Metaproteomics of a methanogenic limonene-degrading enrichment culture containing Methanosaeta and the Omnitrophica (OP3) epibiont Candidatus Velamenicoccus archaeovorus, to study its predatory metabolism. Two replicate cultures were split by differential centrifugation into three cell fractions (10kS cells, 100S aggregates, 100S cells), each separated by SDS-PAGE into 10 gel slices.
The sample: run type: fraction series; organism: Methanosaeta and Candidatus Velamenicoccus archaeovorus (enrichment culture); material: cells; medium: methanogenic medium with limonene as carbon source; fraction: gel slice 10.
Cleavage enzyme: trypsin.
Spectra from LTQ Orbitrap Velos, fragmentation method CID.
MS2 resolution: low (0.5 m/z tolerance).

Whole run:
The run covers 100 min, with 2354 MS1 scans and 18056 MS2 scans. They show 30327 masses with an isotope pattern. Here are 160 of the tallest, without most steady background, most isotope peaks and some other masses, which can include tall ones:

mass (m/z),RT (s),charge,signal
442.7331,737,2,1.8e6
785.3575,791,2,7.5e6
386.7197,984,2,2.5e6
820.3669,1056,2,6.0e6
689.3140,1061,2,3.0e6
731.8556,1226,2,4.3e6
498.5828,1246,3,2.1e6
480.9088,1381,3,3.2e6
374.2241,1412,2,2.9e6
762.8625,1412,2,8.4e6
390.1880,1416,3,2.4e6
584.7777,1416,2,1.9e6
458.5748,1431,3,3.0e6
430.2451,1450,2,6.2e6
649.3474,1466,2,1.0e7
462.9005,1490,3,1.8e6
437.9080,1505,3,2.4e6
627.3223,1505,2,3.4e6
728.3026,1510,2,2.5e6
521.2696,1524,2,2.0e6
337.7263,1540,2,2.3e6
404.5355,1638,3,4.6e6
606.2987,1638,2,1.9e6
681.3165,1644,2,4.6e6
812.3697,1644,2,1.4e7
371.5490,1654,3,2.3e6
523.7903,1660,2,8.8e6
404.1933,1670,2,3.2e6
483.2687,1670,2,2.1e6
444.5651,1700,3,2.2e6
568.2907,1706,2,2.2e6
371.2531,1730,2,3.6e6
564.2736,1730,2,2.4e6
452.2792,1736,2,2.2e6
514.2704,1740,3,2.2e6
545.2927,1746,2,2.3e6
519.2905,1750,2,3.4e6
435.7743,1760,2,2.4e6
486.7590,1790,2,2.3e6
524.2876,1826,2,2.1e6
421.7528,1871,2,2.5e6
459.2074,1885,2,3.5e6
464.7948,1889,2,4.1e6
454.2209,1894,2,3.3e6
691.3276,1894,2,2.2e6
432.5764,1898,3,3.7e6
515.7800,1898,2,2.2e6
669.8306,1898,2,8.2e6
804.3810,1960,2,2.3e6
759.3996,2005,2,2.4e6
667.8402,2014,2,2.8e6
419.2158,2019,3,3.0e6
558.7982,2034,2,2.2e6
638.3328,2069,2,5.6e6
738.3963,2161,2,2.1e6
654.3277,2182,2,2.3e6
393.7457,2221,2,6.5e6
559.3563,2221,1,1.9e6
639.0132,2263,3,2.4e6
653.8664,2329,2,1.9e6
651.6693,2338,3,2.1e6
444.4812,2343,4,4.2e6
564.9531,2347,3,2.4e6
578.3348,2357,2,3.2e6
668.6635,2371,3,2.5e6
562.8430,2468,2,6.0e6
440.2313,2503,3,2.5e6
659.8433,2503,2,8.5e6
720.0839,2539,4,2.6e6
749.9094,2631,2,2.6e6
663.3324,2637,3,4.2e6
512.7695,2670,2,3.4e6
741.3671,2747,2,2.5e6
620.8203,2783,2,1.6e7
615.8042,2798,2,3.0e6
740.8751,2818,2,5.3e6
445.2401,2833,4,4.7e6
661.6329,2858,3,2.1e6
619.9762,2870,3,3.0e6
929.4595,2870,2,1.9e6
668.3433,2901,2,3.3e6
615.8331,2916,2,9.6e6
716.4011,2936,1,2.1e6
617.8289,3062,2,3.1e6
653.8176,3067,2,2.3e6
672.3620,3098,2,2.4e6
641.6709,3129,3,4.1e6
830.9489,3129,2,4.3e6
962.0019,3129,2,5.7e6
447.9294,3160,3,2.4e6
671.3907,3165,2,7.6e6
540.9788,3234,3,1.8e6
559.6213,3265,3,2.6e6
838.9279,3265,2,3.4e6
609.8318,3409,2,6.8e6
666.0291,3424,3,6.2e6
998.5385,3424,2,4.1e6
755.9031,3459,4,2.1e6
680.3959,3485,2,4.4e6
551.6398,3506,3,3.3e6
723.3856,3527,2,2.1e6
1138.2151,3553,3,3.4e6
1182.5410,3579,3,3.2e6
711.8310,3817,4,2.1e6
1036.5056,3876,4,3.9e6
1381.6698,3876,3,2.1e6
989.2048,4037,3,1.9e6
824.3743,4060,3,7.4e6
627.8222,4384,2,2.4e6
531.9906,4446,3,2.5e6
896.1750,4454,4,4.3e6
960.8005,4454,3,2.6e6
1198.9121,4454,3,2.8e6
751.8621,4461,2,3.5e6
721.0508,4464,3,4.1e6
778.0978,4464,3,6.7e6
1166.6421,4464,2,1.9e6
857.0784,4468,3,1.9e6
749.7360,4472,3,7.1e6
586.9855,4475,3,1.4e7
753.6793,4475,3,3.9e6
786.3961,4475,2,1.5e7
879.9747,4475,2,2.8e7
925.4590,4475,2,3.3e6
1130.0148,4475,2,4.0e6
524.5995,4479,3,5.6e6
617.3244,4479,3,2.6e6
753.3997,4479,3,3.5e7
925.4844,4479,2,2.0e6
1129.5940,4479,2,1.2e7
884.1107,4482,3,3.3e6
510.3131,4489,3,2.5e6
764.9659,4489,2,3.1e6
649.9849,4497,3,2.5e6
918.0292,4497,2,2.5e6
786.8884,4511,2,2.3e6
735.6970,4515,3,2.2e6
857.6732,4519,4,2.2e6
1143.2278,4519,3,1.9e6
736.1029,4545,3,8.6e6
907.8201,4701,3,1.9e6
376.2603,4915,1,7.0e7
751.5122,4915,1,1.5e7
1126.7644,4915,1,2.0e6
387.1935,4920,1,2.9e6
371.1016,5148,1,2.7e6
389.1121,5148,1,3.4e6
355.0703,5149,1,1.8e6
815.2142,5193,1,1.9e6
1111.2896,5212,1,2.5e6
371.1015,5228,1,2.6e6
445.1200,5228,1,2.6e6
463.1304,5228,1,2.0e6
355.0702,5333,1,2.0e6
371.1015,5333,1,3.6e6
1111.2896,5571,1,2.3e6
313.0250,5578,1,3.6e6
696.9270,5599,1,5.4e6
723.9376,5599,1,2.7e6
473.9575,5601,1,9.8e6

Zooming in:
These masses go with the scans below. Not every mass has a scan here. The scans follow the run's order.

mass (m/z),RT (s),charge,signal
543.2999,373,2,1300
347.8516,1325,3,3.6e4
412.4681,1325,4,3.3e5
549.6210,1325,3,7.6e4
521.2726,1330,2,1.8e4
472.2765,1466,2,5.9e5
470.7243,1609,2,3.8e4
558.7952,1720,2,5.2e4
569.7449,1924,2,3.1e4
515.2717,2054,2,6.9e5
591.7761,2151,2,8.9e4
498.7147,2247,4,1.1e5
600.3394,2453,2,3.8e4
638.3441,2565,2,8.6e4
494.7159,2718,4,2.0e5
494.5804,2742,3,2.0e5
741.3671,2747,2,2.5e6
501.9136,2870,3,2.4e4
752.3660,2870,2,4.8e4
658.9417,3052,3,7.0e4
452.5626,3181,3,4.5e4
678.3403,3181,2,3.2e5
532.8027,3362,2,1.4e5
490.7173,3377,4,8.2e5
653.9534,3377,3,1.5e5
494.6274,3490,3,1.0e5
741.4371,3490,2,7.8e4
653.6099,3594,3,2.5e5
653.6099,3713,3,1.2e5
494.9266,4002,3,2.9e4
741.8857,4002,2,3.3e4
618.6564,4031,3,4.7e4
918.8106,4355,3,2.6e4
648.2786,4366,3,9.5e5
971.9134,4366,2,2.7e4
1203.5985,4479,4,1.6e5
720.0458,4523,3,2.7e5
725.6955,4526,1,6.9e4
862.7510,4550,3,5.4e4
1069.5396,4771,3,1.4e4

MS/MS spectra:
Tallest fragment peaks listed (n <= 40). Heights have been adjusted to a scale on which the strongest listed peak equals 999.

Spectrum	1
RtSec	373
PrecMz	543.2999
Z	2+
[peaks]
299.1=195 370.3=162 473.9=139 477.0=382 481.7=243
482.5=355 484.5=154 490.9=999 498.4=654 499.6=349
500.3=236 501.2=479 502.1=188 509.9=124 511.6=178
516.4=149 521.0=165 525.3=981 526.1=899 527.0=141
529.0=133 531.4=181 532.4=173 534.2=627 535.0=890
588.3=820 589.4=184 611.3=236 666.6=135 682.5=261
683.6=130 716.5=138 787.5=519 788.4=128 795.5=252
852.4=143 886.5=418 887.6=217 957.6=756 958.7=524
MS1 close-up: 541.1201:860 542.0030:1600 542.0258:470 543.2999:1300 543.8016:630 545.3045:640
Identified fragments: 588.3: y7, 716.5: y8, 787.5: y9, 886.5: y10, 957.6: y11, 299.1: b3, 370.3: b4, 498.4: b5, 666.6: b7, 795.5: b8, 852.4: b9, 490.9: b11 2+ or y6, 534.2: parent-H2O 2+, 589.4: y7 iso1, 788.4: y9 iso1, 887.6: y10 iso1, 958.7: y11 iso1
Peptide candidates:
  KAVAKPAEGGAS (confidence 0.99)

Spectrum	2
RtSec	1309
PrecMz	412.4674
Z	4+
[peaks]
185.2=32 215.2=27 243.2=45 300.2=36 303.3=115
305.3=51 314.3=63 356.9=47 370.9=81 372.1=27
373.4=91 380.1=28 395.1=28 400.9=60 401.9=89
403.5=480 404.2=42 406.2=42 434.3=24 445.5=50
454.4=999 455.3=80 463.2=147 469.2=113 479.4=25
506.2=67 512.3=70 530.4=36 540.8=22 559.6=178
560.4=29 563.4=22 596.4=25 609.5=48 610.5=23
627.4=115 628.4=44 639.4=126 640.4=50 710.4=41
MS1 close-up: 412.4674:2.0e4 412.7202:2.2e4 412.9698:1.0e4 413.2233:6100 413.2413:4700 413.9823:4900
Identified fragments: 454.4: y8 2+, 303.3: y8 3+, 559.6: y10 2+, 373.4: y10 3+, 469.2: y13 3+, 243.2: b2, 530.4: b5, 627.4: b6, 370.9: b7 2+, 463.2: y13-H2O 3+, 628.4: b6 iso1
Peptide candidates:
  IEDATPIPHDGTKPR (confidence 0.98)

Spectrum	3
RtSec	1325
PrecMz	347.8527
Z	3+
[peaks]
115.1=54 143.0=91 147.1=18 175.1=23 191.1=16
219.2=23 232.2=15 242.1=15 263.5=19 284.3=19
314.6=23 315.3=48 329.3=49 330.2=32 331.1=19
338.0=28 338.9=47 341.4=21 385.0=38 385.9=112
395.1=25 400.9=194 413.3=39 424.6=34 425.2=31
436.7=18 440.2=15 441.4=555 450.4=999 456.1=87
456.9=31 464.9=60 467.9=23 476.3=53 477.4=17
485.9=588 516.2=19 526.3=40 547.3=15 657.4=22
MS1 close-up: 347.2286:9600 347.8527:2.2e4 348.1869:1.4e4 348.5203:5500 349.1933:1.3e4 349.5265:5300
Identified fragments: 413.3: y3, 526.3: y4, 657.4: y5, 329.3: y5 2+, 385.9: y6 2+, 450.4: y7 2+, 485.9: y8 2+, 143.0: b2, 516.2: b5, 315.3: b6 2+, 395.1: y3-H2O, 441.4: y7-H2O 2+, 115.1: a2
Peptide candidates:
  AAELMIEHK (confidence 0.99)

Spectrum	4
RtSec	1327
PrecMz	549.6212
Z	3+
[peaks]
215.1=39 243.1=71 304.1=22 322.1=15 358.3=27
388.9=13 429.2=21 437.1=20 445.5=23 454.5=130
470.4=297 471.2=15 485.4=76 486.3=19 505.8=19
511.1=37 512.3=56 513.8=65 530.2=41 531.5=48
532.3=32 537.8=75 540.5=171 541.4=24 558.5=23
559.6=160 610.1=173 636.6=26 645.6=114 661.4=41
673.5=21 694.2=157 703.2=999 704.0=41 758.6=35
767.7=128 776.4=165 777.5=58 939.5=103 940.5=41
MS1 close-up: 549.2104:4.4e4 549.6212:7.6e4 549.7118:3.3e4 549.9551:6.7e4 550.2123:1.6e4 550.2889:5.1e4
The same neutral mass as scan 2, in a different charge state and at about the same time. Recurring here: that scan's b2, b5, y8 2+ and y10 2+.
Identified fragments: 558.5: y5, 673.5: y6, 454.5: y8 2+, 511.1: y9 2+, 559.6: y10 2+, 610.1: y11 2+, 645.6: y12 2+, 703.2: y13 2+, 767.7: y14 2+, 243.1: b2, 358.3: b3, 429.2: b4, 530.2: b5, 540.5: y5-H2O, 694.2: y13-H2O 2+ or y13-NH3 2+, 541.4: y5-H2O iso1
Peptide candidates:
  IEDATPIPHDGTKPR (confidence 0.99)

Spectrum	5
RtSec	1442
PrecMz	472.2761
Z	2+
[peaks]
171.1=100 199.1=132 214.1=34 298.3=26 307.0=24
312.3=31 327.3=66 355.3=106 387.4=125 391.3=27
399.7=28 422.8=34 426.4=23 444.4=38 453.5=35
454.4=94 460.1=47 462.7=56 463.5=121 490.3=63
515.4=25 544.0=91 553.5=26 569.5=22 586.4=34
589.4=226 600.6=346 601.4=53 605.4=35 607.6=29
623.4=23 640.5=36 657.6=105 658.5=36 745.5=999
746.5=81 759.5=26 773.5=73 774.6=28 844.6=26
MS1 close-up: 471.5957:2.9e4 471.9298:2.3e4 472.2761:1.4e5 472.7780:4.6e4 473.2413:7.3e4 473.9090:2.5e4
Identified fragments: 391.3: y3, 490.3: y4, 589.4: y5, 745.5: y7, 844.6: y8, 422.8: y8 2+, 199.1: b2, 355.3: b4, 454.4: b5, 553.5: b6, 171.1: a2, 327.3: a4, 426.4: a5, 463.5: parent-H2O 2+, 746.5: y7 iso1
Peptide candidates:
  VVGVVVEDK (confidence 0.99)

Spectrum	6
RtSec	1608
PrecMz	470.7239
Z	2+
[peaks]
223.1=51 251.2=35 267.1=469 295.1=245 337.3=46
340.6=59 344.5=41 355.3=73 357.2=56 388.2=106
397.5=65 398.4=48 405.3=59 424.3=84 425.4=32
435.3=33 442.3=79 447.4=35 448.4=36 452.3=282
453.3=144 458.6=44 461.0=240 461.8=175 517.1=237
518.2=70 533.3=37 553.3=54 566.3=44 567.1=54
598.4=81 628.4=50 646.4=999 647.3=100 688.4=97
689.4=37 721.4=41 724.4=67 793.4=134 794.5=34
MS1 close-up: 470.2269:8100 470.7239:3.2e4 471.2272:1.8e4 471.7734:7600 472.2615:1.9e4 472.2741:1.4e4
Identified fragments: 388.2: y4, 517.1: y5, 646.4: y6, 793.4: y7, 295.1: b2, 424.3: b3, 553.3: b4, 628.4: y6-H2O, 267.1: a2, 425.4: b3 iso1, 518.2: y5 iso1, 647.3: y6 iso1
Peptide candidates:
  FFEEGPSK (confidence 0.99)

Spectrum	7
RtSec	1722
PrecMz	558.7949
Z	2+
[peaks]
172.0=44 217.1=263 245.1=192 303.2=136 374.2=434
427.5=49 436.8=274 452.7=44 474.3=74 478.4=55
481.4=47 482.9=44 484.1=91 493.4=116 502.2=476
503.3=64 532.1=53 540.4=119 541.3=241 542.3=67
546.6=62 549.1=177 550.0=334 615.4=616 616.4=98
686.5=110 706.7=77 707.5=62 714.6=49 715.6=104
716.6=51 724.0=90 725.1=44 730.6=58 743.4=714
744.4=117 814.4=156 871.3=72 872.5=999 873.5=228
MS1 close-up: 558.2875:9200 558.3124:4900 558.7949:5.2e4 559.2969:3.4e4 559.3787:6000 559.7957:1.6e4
Identified fragments: 303.2: y3, 615.4: y6, 686.5: y7, 743.4: y8, 872.5: y9, 436.8: y9 2+, 493.4: y10 2+, 245.1: b2, 814.4: b8, 871.3: b9, 217.1: a2, 474.3: a5, 374.2: y4 or b3, 502.2: y5 or b5, 550.0: parent-H2O 2+, 616.4: y6 iso1, 744.4: y8 iso1, 873.5: y9 iso1
Peptide candidates:
  MIEGALQAGAR (confidence 0.99)

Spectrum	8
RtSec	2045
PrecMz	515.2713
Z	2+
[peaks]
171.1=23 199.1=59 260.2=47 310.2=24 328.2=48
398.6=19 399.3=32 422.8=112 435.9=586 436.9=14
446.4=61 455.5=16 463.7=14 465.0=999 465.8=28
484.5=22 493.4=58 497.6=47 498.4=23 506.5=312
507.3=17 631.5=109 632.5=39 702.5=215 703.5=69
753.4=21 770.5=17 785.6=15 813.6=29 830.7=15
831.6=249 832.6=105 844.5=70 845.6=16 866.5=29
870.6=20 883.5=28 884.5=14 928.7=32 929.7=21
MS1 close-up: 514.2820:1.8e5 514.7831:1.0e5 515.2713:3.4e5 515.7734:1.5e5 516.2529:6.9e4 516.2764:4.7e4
Identified fragments: 260.2: y2, 446.4: y3, 631.5: y5, 702.5: y6, 831.6: y7, 928.7: y8, 465.0: y8 2+, 199.1: b2, 328.2: b3, 399.3: b4, 770.5: b7, 883.5: b8, 813.6: y7-H2O, 310.2: b3-H2O, 753.4: b7-NH3, 866.5: b8-NH3, 171.1: a2, 506.5: parent-H2O 2+, 632.5: y5 iso1, 703.5: y6 iso1, 832.6: y7 iso1, 884.5: b8 iso1, 929.7: y8 iso1
Peptide candidates:
  TPEANAWLK (confidence 0.99)

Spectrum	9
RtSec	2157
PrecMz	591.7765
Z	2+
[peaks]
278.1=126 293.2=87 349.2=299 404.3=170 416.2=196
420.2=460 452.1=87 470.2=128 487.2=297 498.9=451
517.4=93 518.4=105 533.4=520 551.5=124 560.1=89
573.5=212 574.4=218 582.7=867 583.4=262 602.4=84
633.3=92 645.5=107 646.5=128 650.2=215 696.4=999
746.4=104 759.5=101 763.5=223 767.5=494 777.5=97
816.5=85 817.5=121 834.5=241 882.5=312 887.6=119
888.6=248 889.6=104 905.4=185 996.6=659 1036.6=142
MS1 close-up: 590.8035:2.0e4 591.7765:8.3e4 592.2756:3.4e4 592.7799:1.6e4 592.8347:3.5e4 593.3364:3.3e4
Identified fragments: 278.1: y2, 349.2: y3, 420.2: y4, 533.4: y5, 696.4: y6, 767.5: y7, 882.5: y8, 996.6: y9, 498.9: y9 2+, 416.2: b4, 487.2: b5, 650.2: b6, 763.5: b7, 834.5: b8, 905.4: b9, 1036.6: b10, 470.2: b5-NH3, 633.3: b6-NH3, 746.4: b7-NH3, 816.5: b8-H2O, 817.5: b8-NH3, 582.7: parent-H2O 2+
Peptide candidates:
  GENDAYLAAMK (confidence 0.99)

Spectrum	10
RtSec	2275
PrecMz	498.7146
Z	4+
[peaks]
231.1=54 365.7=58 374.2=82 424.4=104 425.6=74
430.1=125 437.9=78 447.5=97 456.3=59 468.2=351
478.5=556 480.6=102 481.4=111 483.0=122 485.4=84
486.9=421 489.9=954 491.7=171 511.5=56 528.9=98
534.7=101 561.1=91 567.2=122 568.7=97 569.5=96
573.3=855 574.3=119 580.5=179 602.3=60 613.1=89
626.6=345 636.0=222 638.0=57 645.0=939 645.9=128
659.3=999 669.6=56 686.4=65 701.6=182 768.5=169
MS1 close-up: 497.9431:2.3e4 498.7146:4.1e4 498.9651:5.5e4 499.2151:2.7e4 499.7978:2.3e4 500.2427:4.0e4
Identified fragments: 456.3: y6 2+, 580.5: y8 2+, 645.0: y9 2+, 701.6: y10 2+, 468.2: y10 3+, 491.7: y11 3+, 534.7: y12 3+, 374.2: b3-NH3, 686.4: b6-H2O, 573.3: y13 3+ or b5-H2O
Peptide candidates:
  QFDEAIEM(+15.99)THHM(+15.99)WER (confidence 0.98)

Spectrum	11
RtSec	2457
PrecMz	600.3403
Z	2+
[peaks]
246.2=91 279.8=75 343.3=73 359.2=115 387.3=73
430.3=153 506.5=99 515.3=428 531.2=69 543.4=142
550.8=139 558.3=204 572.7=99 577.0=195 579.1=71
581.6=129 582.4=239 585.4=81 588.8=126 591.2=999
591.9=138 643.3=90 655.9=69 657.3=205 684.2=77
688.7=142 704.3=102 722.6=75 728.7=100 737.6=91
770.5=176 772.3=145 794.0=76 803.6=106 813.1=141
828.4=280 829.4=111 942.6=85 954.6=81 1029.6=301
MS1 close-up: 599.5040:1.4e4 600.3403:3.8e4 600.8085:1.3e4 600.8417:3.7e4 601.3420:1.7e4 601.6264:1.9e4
Identified fragments: 246.2: y2, 359.2: y3, 942.6: y9, 1029.6: y10, 515.3: y10 2+, 550.8: y11 2+, 954.6: b10, 430.3: y4 or b5, 543.4: y5 or b6, 657.3: b7 or y6, 770.5: y7 or b8, 591.2: parent-H2O 2+
Peptide candidates:
  VASGDLNLAIAR (confidence 0.99)

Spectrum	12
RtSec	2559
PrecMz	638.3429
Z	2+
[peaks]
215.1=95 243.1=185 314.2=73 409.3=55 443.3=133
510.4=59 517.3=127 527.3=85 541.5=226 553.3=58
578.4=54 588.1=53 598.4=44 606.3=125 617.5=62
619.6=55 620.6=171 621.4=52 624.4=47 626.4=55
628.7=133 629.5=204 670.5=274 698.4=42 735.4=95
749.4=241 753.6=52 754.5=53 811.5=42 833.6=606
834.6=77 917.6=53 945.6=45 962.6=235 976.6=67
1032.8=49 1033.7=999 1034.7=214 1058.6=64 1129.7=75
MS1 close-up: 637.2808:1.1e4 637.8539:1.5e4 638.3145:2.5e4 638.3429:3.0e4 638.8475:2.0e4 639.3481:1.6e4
Identified fragments: 541.5: y5, 670.5: y6, 833.6: y7, 962.6: y8, 1033.7: y9, 517.3: y9 2+, 243.1: b2, 443.3: b4, 606.3: b5, 735.4: b6, 1058.6: b9, 1129.7: b10, 215.1: a2, 578.4: a5, 917.6: a8, 629.5: parent-H2O 2+, 834.6: y7 iso1, 1034.7: y9 iso1
Peptide candidates:
  LEAEYEPILAK (confidence 0.99)

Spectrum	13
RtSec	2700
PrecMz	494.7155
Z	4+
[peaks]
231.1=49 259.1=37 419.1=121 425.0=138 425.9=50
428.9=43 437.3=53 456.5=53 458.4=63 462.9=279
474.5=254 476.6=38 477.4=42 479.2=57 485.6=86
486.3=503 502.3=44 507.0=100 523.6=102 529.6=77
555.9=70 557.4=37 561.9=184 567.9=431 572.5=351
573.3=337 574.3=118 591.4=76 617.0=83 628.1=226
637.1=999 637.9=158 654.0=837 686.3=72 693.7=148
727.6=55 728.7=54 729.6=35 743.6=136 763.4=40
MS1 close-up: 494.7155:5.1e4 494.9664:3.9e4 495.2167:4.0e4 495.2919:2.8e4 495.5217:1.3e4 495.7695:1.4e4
Compared with scan 10, the neutral mass is about 16.00 Da lighter. Moved by the same mass, divided by the ion's charge: that scan's y8 2+ to 572.5, y10 2+ to 693.7, y10 3+ to 462.9, y11 3+ to 486.3.
Identified fragments: 507.0: y7 2+, 572.5: y8 2+, 425.0: y9 3+, 693.7: y10 2+, 462.9: y10 3+, 486.3: y11 3+, 567.9: y13 3+, 617.0: y14 3+, 591.4: b5, 259.1: b2-NH3, 686.3: b6-H2O, 637.1: y9 2+ or y4
Peptide candidates:
  QFDEAIEMTHHM(+15.99)WER (confidence 0.55)
  QFDEAIEM(+15.99)THHMWER (confidence 0.40)

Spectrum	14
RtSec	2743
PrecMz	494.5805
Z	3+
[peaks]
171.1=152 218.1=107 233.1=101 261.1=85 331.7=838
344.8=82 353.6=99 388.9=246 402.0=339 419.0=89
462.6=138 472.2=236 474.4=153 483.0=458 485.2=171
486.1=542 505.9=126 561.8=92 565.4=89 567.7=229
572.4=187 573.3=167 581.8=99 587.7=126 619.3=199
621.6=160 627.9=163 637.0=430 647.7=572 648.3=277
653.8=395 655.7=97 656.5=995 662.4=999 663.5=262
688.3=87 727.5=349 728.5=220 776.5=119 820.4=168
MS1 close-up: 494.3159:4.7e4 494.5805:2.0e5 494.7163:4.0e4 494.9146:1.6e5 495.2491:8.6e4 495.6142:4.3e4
Identified fragments: 218.1: y2, 565.4: y5, 662.4: y6, 331.7: y6 2+, 776.5: y7, 388.9: y7 2+, 505.9: y9 2+, 656.5: y12 2+, 171.1: b2, 472.2: b5, 619.3: b6, 353.6: b7 2+, 820.4: b8, 688.3: b7-H2O, 344.8: b7-H2O 2+, 402.0: b8-H2O 2+, 663.5: y6 iso1
Peptide candidates:
  AVDGEFSNPYALAK (confidence 0.99)

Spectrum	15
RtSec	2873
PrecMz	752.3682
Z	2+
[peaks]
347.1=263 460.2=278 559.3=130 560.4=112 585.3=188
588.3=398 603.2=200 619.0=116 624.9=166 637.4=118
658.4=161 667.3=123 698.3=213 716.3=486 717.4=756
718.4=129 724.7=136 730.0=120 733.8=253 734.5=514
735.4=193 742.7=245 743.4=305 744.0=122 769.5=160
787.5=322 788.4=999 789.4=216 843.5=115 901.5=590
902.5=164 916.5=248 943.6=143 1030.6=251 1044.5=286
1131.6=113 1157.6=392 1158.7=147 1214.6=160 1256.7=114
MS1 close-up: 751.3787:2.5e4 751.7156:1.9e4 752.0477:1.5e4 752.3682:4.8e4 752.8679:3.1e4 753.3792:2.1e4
Identified fragments: 347.1: y3, 460.2: y4, 588.3: y5, 717.4: y6, 788.4: y7, 901.5: y8, 1030.6: y9, 1131.6: y10, 667.3: y12 2+, 603.2: b6, 716.3: b7, 787.5: b8, 916.5: b9, 1044.5: b10, 1157.6: b11, 1214.6: b12, 585.3: b6-H2O, 698.3: b7-H2O, 743.4: parent-H2O 2+, 718.4: y6 iso1, 789.4: y7 iso1, 902.5: y8 iso1, 1158.7: b11 iso1
Peptide candidates:
  GLSDTEIAEQLGDR (confidence 0.99)

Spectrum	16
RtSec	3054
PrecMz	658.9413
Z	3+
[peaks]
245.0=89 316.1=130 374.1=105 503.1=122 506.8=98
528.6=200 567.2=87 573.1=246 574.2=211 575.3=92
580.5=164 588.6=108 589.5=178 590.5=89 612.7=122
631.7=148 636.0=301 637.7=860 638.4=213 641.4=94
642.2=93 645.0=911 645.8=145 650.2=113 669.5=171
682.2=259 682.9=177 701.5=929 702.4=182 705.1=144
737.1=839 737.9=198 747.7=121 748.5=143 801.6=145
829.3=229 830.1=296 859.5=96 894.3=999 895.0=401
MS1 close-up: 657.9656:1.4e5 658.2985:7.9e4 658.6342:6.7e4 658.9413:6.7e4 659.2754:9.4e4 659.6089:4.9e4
Against scan 10, the neutral mass is about 17.03 Da lighter. Recurring here: that scan's y8 2+, y9 2+ and y10 2+.
Identified fragments: 506.8: y7 2+, 580.5: y8 2+, 645.0: y9 2+, 701.5: y10 2+, 737.1: y11 2+, 801.6: y12 2+, 573.1: y13 3+, 374.1: b3, 503.1: b4, 636.0: y9-H2O 2+
Peptide candidates:
  (-17.03)-QFDEAIEM(+15.99)THHM(+15.99)WER (confidence 0.98)

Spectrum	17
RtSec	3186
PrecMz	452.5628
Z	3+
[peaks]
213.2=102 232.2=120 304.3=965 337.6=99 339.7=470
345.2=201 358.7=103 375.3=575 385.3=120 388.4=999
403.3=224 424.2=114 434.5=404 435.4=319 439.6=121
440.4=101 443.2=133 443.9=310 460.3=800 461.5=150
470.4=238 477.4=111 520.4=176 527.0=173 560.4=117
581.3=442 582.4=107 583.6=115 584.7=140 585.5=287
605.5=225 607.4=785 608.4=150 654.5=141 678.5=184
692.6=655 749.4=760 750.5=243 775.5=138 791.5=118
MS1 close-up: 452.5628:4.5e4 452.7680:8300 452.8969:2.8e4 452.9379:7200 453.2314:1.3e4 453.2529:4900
Identified fragments: 304.3: y2, 403.3: y3, 460.3: y4, 607.4: y5, 775.5: y7, 388.4: y7 2+, 581.3: b5, 749.4: b7, 375.3: b7 2+, 477.4: b9 2+, 527.0: b10 2+, 385.3: y3-H2O, 345.2: b3-H2O, 339.7: y6 2+ or b6 2+, 678.5: y6 or b6, 461.5: y4 iso1, 582.4: b5 iso1, 608.4: y5 iso1, 750.5: b7 iso1
Peptide candidates:
  FSQAFPAFGVER (confidence 0.99)

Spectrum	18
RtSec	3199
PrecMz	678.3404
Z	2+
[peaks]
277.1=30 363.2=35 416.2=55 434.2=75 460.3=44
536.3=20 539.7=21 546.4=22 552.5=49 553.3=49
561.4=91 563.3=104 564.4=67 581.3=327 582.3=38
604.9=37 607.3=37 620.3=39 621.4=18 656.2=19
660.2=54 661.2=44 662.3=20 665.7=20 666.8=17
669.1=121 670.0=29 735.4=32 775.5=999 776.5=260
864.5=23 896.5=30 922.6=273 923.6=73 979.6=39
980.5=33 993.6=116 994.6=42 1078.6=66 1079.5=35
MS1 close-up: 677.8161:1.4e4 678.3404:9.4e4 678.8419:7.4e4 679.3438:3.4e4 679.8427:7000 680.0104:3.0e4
Same neutral mass as scan 17, in a different charge state and at about the same time. Shared peaks include that scan's b5, y4, y5 and y7.
Identified fragments: 460.3: y4, 607.3: y5, 775.5: y7, 922.6: y8, 993.6: y9, 561.4: y10 2+, 604.9: y11 2+, 363.2: b3, 434.2: b4, 581.3: b5, 896.5: b8, 416.2: b4-H2O, 563.3: b5-H2O, 669.1: parent-H2O 2+, 582.3: b5 iso1, 776.5: y7 iso1, 923.6: y8 iso1, 994.6: y9 iso1
Peptide candidates:
  FSQAFPAFGVER (confidence 0.99)

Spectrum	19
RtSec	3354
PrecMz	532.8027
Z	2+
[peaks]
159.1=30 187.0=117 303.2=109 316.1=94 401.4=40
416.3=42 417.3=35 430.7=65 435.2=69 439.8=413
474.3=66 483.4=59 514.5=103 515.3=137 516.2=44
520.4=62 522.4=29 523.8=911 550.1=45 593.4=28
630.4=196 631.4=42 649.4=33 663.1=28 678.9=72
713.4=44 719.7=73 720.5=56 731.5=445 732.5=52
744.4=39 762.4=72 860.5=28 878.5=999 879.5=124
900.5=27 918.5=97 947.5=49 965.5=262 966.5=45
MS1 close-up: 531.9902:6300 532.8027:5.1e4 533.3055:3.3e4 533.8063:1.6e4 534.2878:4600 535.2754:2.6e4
Identified fragments: 303.2: y3, 416.3: y4, 515.3: y5, 630.4: y6, 731.5: y7, 878.5: y8, 439.8: y8 2+, 965.5: y9, 483.4: y9 2+, 187.0: b2, 435.2: b4, 550.1: b5, 649.4: b6, 762.4: b7, 918.5: b9, 713.4: y7-H2O, 860.5: y8-H2O, 947.5: y9-H2O, 316.1: b3-H2O, 744.4: b7-H2O, 900.5: b9-H2O, 159.1: a2, 523.8: parent-H2O 2+, 516.2: y5 iso1, 732.5: y7 iso1, 879.5: y8 iso1, 966.5: y9 iso1
Peptide candidates:
  VSFTDVIGVK (confidence 0.99)

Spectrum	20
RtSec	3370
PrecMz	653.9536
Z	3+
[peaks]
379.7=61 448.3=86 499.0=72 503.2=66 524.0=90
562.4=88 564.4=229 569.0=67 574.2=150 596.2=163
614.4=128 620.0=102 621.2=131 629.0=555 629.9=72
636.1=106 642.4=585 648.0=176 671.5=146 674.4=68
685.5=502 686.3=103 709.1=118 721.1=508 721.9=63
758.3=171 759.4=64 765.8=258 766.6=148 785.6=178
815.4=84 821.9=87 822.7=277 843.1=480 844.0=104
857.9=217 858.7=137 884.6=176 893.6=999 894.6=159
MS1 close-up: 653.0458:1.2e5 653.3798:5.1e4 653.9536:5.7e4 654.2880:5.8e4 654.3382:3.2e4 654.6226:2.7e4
Compared with scan 10, the neutral mass is about 31.99 Da lighter. Moved by the same mass, divided by the ion's charge: scan 10's y8 2+ to 564.4, y9 2+ to 629.0, y10 2+ to 685.5.
Identified fragments: 621.2: y4, 758.3: y5, 379.7: y5 2+, 448.3: y6 2+, 499.0: y7 2+, 564.4: y8 2+, 629.0: y9 2+, 685.5: y10 2+, 721.1: y11 2+, 785.6: y12 2+, 843.1: y13 2+, 562.4: y13 3+, 893.6: b14 2+, 596.2: b14 3+, 503.2: b4-NH3, 574.2: b5-NH3, 815.4: b7-H2O, 884.6: b14-H2O 2+, 648.0: parent-H2O 3+, 759.4: y5 iso1
Peptide candidates:
  QFDEAIEMTHHMWER (confidence 0.99)

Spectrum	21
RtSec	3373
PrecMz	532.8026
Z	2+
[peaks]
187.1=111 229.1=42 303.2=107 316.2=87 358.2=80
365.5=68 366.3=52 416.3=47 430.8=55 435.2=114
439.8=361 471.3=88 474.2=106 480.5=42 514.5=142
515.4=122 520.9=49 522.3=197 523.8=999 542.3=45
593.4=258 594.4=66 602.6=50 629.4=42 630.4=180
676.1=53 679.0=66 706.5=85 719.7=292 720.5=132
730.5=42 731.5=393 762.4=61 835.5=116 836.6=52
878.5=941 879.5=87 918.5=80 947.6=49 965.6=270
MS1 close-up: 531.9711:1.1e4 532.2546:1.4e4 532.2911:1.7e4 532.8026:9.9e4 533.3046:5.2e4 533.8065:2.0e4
Same precursor as scan 19 and at about the same time. Recurring here: scan 19's y3, y4, y5, y6, y7, y8, y8 2+ and y9.
Identified fragments: 303.2: y3, 416.3: y4, 515.4: y5, 630.4: y6, 731.5: y7, 366.3: y7 2+, 878.5: y8, 439.8: y8 2+, 965.6: y9, 187.1: b2, 435.2: b4, 762.4: b7, 918.5: b9, 430.8: y8-H2O 2+, 947.6: y9-H2O, 316.2: b3-H2O, 522.3: a5, 523.8: parent-H2O 2+, 879.5: y8 iso1
Peptide candidates:
  VSFTDVIGVK (confidence 0.99)

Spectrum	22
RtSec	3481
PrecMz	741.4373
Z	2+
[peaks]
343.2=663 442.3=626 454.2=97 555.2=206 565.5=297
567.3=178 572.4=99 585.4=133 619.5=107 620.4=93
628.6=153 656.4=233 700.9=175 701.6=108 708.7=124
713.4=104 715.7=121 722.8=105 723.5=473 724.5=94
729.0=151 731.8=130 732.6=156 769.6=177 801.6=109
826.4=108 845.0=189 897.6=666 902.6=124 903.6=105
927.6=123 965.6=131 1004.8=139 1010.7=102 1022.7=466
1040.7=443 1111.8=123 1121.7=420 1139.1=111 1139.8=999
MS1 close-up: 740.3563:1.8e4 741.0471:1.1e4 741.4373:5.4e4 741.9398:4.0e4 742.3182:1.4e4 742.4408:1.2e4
Identified fragments: 442.3: y4, 656.4: y6, 769.6: y7, 897.6: y8, 1010.7: y9, 1111.8: y10, 585.4: b5, 713.4: b6, 826.4: b7, 927.6: b8, 1040.7: b9, 1139.8: b10, 454.2: b4-H2O, 567.3: b5-H2O, 1022.7: b9-H2O, 1121.7: b10-H2O, 343.2: y3 or a3, 732.6: parent-H2O 2+
Peptide candidates:
  ELQTIQLTLVPAR (confidence 0.99)

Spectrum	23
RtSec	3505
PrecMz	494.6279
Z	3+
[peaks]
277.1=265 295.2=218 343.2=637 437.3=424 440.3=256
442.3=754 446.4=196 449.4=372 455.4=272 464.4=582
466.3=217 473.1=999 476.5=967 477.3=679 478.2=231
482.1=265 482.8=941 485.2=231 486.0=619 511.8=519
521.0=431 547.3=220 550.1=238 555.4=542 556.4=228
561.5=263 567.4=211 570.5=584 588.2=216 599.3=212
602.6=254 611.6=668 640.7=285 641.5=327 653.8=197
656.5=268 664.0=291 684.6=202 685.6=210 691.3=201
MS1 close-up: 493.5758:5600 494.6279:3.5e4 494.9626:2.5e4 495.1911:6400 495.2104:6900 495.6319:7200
Identified fragments: 343.2: y3, 442.3: y4, 555.4: y5, 656.5: y6, 449.4: y8 2+, 464.4: b8 2+, 521.0: b9 2+, 570.5: b10 2+, 567.4: b5-H2O, 561.5: b10-H2O 2+, 455.4: b8-H2O 2+ or b4-NH3
Peptide candidates:
  ELQTIQLTLVPAR (confidence 0.99)

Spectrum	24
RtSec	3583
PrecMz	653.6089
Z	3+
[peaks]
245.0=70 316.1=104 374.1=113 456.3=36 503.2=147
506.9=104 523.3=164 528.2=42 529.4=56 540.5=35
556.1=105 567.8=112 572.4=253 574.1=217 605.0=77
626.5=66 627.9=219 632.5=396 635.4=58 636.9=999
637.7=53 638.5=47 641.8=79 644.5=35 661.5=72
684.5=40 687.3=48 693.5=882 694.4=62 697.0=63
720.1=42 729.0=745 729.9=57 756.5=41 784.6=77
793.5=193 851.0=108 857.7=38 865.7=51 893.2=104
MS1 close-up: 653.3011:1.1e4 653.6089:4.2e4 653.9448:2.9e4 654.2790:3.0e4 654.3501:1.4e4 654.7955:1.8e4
Compared with scan 16, the neutral mass is about 16.00 Da lighter. The peaks in common include scan 16's b3, b4 and y7 2+. Moved by the same mass, divided by the ion's charge: scan 16's y8 2+ to 572.4, y9 2+ to 636.9, y10 2+ to 693.5, y11 2+ to 729.0, y12 2+ to 793.5.
Identified fragments: 456.3: y6 2+, 506.9: y7 2+, 572.4: y8 2+, 636.9: y9 2+, 693.5: y10 2+, 729.0: y11 2+, 793.5: y12 2+, 851.0: y13 2+, 567.8: y13 3+, 374.1: b3, 503.2: b4, 574.1: b5, 687.3: b6, 627.9: y9-H2O 2+, 556.1: b5-H2O, 893.2: b14 2+ or y6-H2O
Peptide candidates:
  (-17.03)-QFDEAIEMTHHM(+15.99)WER (confidence 0.70)
  (-17.03)-QFDEAIEM(+15.99)THHMWER (confidence 0.25)

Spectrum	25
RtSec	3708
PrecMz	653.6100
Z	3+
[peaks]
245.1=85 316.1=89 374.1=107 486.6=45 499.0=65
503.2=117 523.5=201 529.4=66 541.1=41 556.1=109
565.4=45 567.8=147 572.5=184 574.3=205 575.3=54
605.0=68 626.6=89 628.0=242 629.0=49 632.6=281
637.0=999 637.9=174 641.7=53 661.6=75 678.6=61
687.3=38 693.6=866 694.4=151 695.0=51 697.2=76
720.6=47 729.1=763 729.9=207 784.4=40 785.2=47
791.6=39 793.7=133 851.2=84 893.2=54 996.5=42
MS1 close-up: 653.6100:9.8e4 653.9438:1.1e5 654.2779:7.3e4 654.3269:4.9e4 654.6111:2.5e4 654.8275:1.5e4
Relative to scan 16, this peptide measures about 15.99 Da lighter. The peaks in common include that scan's b3 and b4. Shifted by that mass, divided by the ion's charge: scan 16's y7 2+ to 499.0, y8 2+ to 572.5, y9 2+ to 637.0, y10 2+ to 693.6, y11 2+ to 729.1.
Identified fragments: 996.5: y7, 499.0: y7 2+, 572.5: y8 2+, 637.0: y9 2+, 693.6: y10 2+, 729.1: y11 2+, 793.7: y12 2+, 529.4: y12 3+, 851.2: y13 2+, 567.8: y13 3+, 374.1: b3, 503.2: b4, 574.3: b5, 687.3: b6, 893.2: b14 2+, 628.0: y9-H2O 2+, 784.4: y12-H2O 2+, 575.3: b5 iso1
Peptide candidates:
  (-17.03)-QFDEAIEM(+15.99)THHMWER (confidence 0.90)
  (-17.03)-QFDEAIEMTHHM(+15.99)WER (confidence 0.05)

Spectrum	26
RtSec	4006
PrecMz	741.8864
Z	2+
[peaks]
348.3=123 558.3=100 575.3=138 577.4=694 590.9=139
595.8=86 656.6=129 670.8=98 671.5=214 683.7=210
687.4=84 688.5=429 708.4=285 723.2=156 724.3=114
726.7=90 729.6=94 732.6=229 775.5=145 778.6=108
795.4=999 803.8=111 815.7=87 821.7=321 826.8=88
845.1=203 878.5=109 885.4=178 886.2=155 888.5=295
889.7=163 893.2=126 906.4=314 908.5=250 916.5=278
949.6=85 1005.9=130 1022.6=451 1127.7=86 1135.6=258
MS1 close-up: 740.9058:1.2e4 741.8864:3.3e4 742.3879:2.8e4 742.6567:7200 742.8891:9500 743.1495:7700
Identified fragments: 577.4: y5, 708.4: y6, 795.4: y7, 908.5: y8, 1022.6: y9, 1135.6: y10, 348.3: b3, 575.3: b5, 688.5: b6, 775.5: b7, 906.4: b8, 558.3: b5-NH3, 671.5: b6-NH3, 888.5: b8-H2O, 878.5: a8, 889.7: b8-H2O iso1
Peptide candidates:
  AYIINISMPGFEK (confidence 0.99)

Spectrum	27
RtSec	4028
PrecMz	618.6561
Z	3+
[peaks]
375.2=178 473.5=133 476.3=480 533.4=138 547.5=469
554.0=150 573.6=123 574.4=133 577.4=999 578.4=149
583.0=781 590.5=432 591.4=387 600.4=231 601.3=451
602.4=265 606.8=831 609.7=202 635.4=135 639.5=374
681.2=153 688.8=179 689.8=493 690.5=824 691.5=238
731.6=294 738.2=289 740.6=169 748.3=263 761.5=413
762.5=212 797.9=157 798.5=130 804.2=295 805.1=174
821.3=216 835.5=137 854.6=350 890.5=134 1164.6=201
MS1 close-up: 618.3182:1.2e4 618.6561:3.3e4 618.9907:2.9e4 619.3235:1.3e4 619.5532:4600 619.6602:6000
Identified fragments: 375.2: y3, 476.3: y4, 577.4: y5, 690.5: y6, 761.5: y7, 890.5: y8, 554.0: y10 2+, 635.4: b5, 748.3: b6, 835.5: b7, 547.5: b9 2+, 1164.6: b10, 583.0: b10 2+, 639.5: b11 2+, 689.8: b12 2+, 740.6: b13 2+, 854.6: b15 2+, 731.6: b13-H2O 2+, 797.9: b14 2+ or y14-H2O 2+, 578.4: y5 iso1, 691.5: y6 iso1, 762.5: y7 iso1
Peptide candidates:
  KIMDFLSEEAITTDLK (confidence 0.99)

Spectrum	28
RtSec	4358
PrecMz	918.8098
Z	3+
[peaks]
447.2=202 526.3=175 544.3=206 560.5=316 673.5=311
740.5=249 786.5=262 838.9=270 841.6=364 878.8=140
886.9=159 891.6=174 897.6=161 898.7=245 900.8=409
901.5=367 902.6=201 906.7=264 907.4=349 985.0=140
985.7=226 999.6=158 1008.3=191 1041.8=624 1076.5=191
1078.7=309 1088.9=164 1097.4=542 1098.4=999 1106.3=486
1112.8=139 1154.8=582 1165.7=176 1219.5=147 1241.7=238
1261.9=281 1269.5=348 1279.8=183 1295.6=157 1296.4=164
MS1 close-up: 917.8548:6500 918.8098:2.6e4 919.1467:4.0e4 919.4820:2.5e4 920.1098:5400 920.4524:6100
Identified fragments: 447.2: y4, 560.5: y5, 673.5: y6, 786.5: y7, 1078.7: y9, 1165.7: y10, 1279.8: y11, 878.8: y15 2+, 1008.3: y18 2+, 1106.3: y20 2+, 544.3: b6, 740.5: b8, 841.6: b9, 999.6: b11, 1112.8: b12, 1241.7: b13, 838.9: b17 2+, 985.0: b19 2+, 1041.8: b20 2+, 1098.4: b21 2+, 1154.8: b22 2+, 1269.5: b24 2+, 897.6: y8-H2O, 526.3: b6-H2O
Peptide candidates:
  LTSGGQPVTGTIESFNSYEILLQTAK (confidence 0.99)

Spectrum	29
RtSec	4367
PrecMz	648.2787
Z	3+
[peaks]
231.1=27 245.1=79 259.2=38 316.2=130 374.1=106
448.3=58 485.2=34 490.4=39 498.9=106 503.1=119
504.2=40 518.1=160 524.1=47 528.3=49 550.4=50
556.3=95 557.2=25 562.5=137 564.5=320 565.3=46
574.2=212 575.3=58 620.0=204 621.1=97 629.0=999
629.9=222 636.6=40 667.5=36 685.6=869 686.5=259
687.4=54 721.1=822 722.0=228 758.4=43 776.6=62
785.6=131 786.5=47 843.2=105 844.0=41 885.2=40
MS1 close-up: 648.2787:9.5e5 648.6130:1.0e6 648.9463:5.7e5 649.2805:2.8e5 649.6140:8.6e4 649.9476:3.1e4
Against scan 25, the neutral mass is about 15.99 Da lighter. Recurring here: scan 25's b3, b4, b5 and y7 2+. Shifted by that mass, divided by the ion's charge: that scan's y8 2+ to 564.5, y9 2+ to 629.0, y10 2+ to 685.6, y11 2+ to 721.1, y12 2+ to 785.6.
Identified fragments: 758.4: y5, 448.3: y6 2+, 498.9: y7 2+, 564.5: y8 2+, 629.0: y9 2+, 685.6: y10 2+, 721.1: y11 2+, 785.6: y12 2+, 843.2: y13 2+, 562.5: y13 3+, 259.2: b2, 374.1: b3, 503.1: b4, 574.2: b5, 485.2: b4-H2O, 231.1: a2, 504.2: b4 iso1, 575.3: b5 iso1
Peptide candidates:
  (-17.03)-QFDEAIEMTHHMWER (confidence 0.99)

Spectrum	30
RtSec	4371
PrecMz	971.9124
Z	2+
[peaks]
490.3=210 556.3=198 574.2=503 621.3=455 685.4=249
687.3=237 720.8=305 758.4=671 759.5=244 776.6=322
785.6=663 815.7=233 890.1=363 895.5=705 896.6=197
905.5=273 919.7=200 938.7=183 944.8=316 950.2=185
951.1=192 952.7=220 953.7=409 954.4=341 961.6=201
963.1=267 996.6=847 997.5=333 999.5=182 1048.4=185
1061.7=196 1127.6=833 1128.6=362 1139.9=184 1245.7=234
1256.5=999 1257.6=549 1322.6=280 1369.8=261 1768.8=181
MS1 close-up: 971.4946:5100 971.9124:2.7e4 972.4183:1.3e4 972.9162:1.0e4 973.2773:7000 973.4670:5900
The same neutral mass as scan 29, in a different charge state and at about the same time. The peaks in common include that scan's b5, y5, y10 2+, y11 2+ and y12 2+.
Identified fragments: 490.3: y3, 621.3: y4, 758.4: y5, 895.5: y6, 996.6: y7, 1127.6: y8, 1256.5: y9, 1369.8: y10, 685.4: y10 2+, 720.8: y11 2+, 785.6: y12 2+, 574.2: b5, 687.3: b6, 1048.4: b9, 1322.6: b11, 1768.8: b14, 776.6: y12-H2O 2+, 556.3: b5-H2O, 963.1: parent-H2O 2+, 759.5: y5 iso1, 896.6: y6 iso1, 997.5: y7 iso1, 1128.6: y8 iso1, 1257.6: y9 iso1
Peptide candidates:
  (-17.03)-QFDEAIEMTHHMWER (confidence 0.99)

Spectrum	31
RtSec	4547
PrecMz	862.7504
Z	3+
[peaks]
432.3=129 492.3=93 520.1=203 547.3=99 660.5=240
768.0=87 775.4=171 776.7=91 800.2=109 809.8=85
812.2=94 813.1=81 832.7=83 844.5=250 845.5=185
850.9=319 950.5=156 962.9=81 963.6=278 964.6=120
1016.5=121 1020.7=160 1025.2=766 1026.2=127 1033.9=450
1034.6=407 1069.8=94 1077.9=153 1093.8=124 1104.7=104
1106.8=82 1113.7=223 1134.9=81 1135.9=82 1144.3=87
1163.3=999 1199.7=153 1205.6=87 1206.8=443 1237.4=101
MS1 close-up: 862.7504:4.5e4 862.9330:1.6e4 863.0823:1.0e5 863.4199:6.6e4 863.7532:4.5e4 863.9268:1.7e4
Identified fragments: 432.3: y4, 547.3: y5, 660.5: y6, 775.4: y7, 963.6: y9, 1034.6: y10, 1033.9: y19 2+, 1144.3: y21 2+, 520.1: b5, 950.5: b8, 1237.4: b11, 1020.7: b19 2+, 1077.9: b20 2+, 1113.7: b21 2+, 1163.3: b22 2+, 1206.8: b23 2+, 844.5: y8-H2O, 1016.5: y10-H2O, 1025.2: y19-H2O 2+, 1199.7: y22-H2O 2+, 768.0: b14-H2O 2+, 1104.7: b21-H2O 2+, 492.3: a5, 964.6: y9 iso1
Peptide candidates:
  GLEGYPFWSSISDIATSDLDAVSR (confidence 0.90)

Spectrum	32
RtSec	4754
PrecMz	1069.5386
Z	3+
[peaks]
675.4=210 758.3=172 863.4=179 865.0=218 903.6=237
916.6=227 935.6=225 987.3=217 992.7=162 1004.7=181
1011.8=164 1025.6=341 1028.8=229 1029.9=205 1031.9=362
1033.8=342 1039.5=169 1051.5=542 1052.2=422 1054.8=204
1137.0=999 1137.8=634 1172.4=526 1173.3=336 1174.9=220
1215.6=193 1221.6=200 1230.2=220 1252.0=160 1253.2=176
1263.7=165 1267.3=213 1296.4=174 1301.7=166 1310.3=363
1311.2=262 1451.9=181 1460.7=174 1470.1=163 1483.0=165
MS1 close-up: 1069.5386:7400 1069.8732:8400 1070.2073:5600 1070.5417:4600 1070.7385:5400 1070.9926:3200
Identified fragments: no assignments
Peptide candidates: no peptide assigned

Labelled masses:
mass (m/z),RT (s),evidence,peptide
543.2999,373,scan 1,KAVAKPAEGGAS
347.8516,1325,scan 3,AAELMIEHK
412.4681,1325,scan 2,IEDATPIPHDGTKPR
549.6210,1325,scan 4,IEDATPIPHDGTKPR
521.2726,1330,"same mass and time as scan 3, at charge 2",AAELMIEHK
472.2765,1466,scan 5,VVGVVVEDK
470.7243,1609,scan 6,FFEEGPSK
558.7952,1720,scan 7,MIEGALQAGAR
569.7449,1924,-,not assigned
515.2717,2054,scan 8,TPEANAWLK
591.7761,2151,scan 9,GENDAYLAAMK
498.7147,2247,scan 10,QFDEAIEM(+15.99)THHM(+15.99)WER
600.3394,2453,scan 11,VASGDLNLAIAR
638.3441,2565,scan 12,LEAEYEPILAK
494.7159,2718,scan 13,QFDEAIEMTHHM(+15.99)WER (site uncertain)
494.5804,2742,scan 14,AVDGEFSNPYALAK
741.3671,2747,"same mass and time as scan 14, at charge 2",AVDGEFSNPYALAK
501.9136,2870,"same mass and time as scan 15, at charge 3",GLSDTEIAEQLGDR
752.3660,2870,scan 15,GLSDTEIAEQLGDR
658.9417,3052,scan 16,(-17.03)-QFDEAIEM(+15.99)THHM(+15.99)WER
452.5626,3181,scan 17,FSQAFPAFGVER
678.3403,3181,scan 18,FSQAFPAFGVER
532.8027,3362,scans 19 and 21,VSFTDVIGVK
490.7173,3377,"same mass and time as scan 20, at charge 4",QFDEAIEMTHHMWER
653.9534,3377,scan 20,QFDEAIEMTHHMWER
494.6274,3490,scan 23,ELQTIQLTLVPAR
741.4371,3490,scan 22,ELQTIQLTLVPAR
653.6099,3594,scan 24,(-17.03)-QFDEAIEMTHHM(+15.99)WER (site uncertain)
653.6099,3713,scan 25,(-17.03)-QFDEAIEM(+15.99)THHMWER (site uncertain)
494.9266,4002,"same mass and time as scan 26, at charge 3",AYIINISMPGFEK
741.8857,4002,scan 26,AYIINISMPGFEK
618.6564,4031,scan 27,KIMDFLSEEAITTDLK
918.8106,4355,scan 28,LTSGGQPVTGTIESFNSYEILLQTAK
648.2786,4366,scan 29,(-17.03)-QFDEAIEMTHHMWER
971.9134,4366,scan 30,(-17.03)-QFDEAIEMTHHMWER
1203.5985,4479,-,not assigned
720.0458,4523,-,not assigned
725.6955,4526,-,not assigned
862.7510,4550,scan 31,GLEGYPFWSSISDIATSDLDAVSR
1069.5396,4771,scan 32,not assigned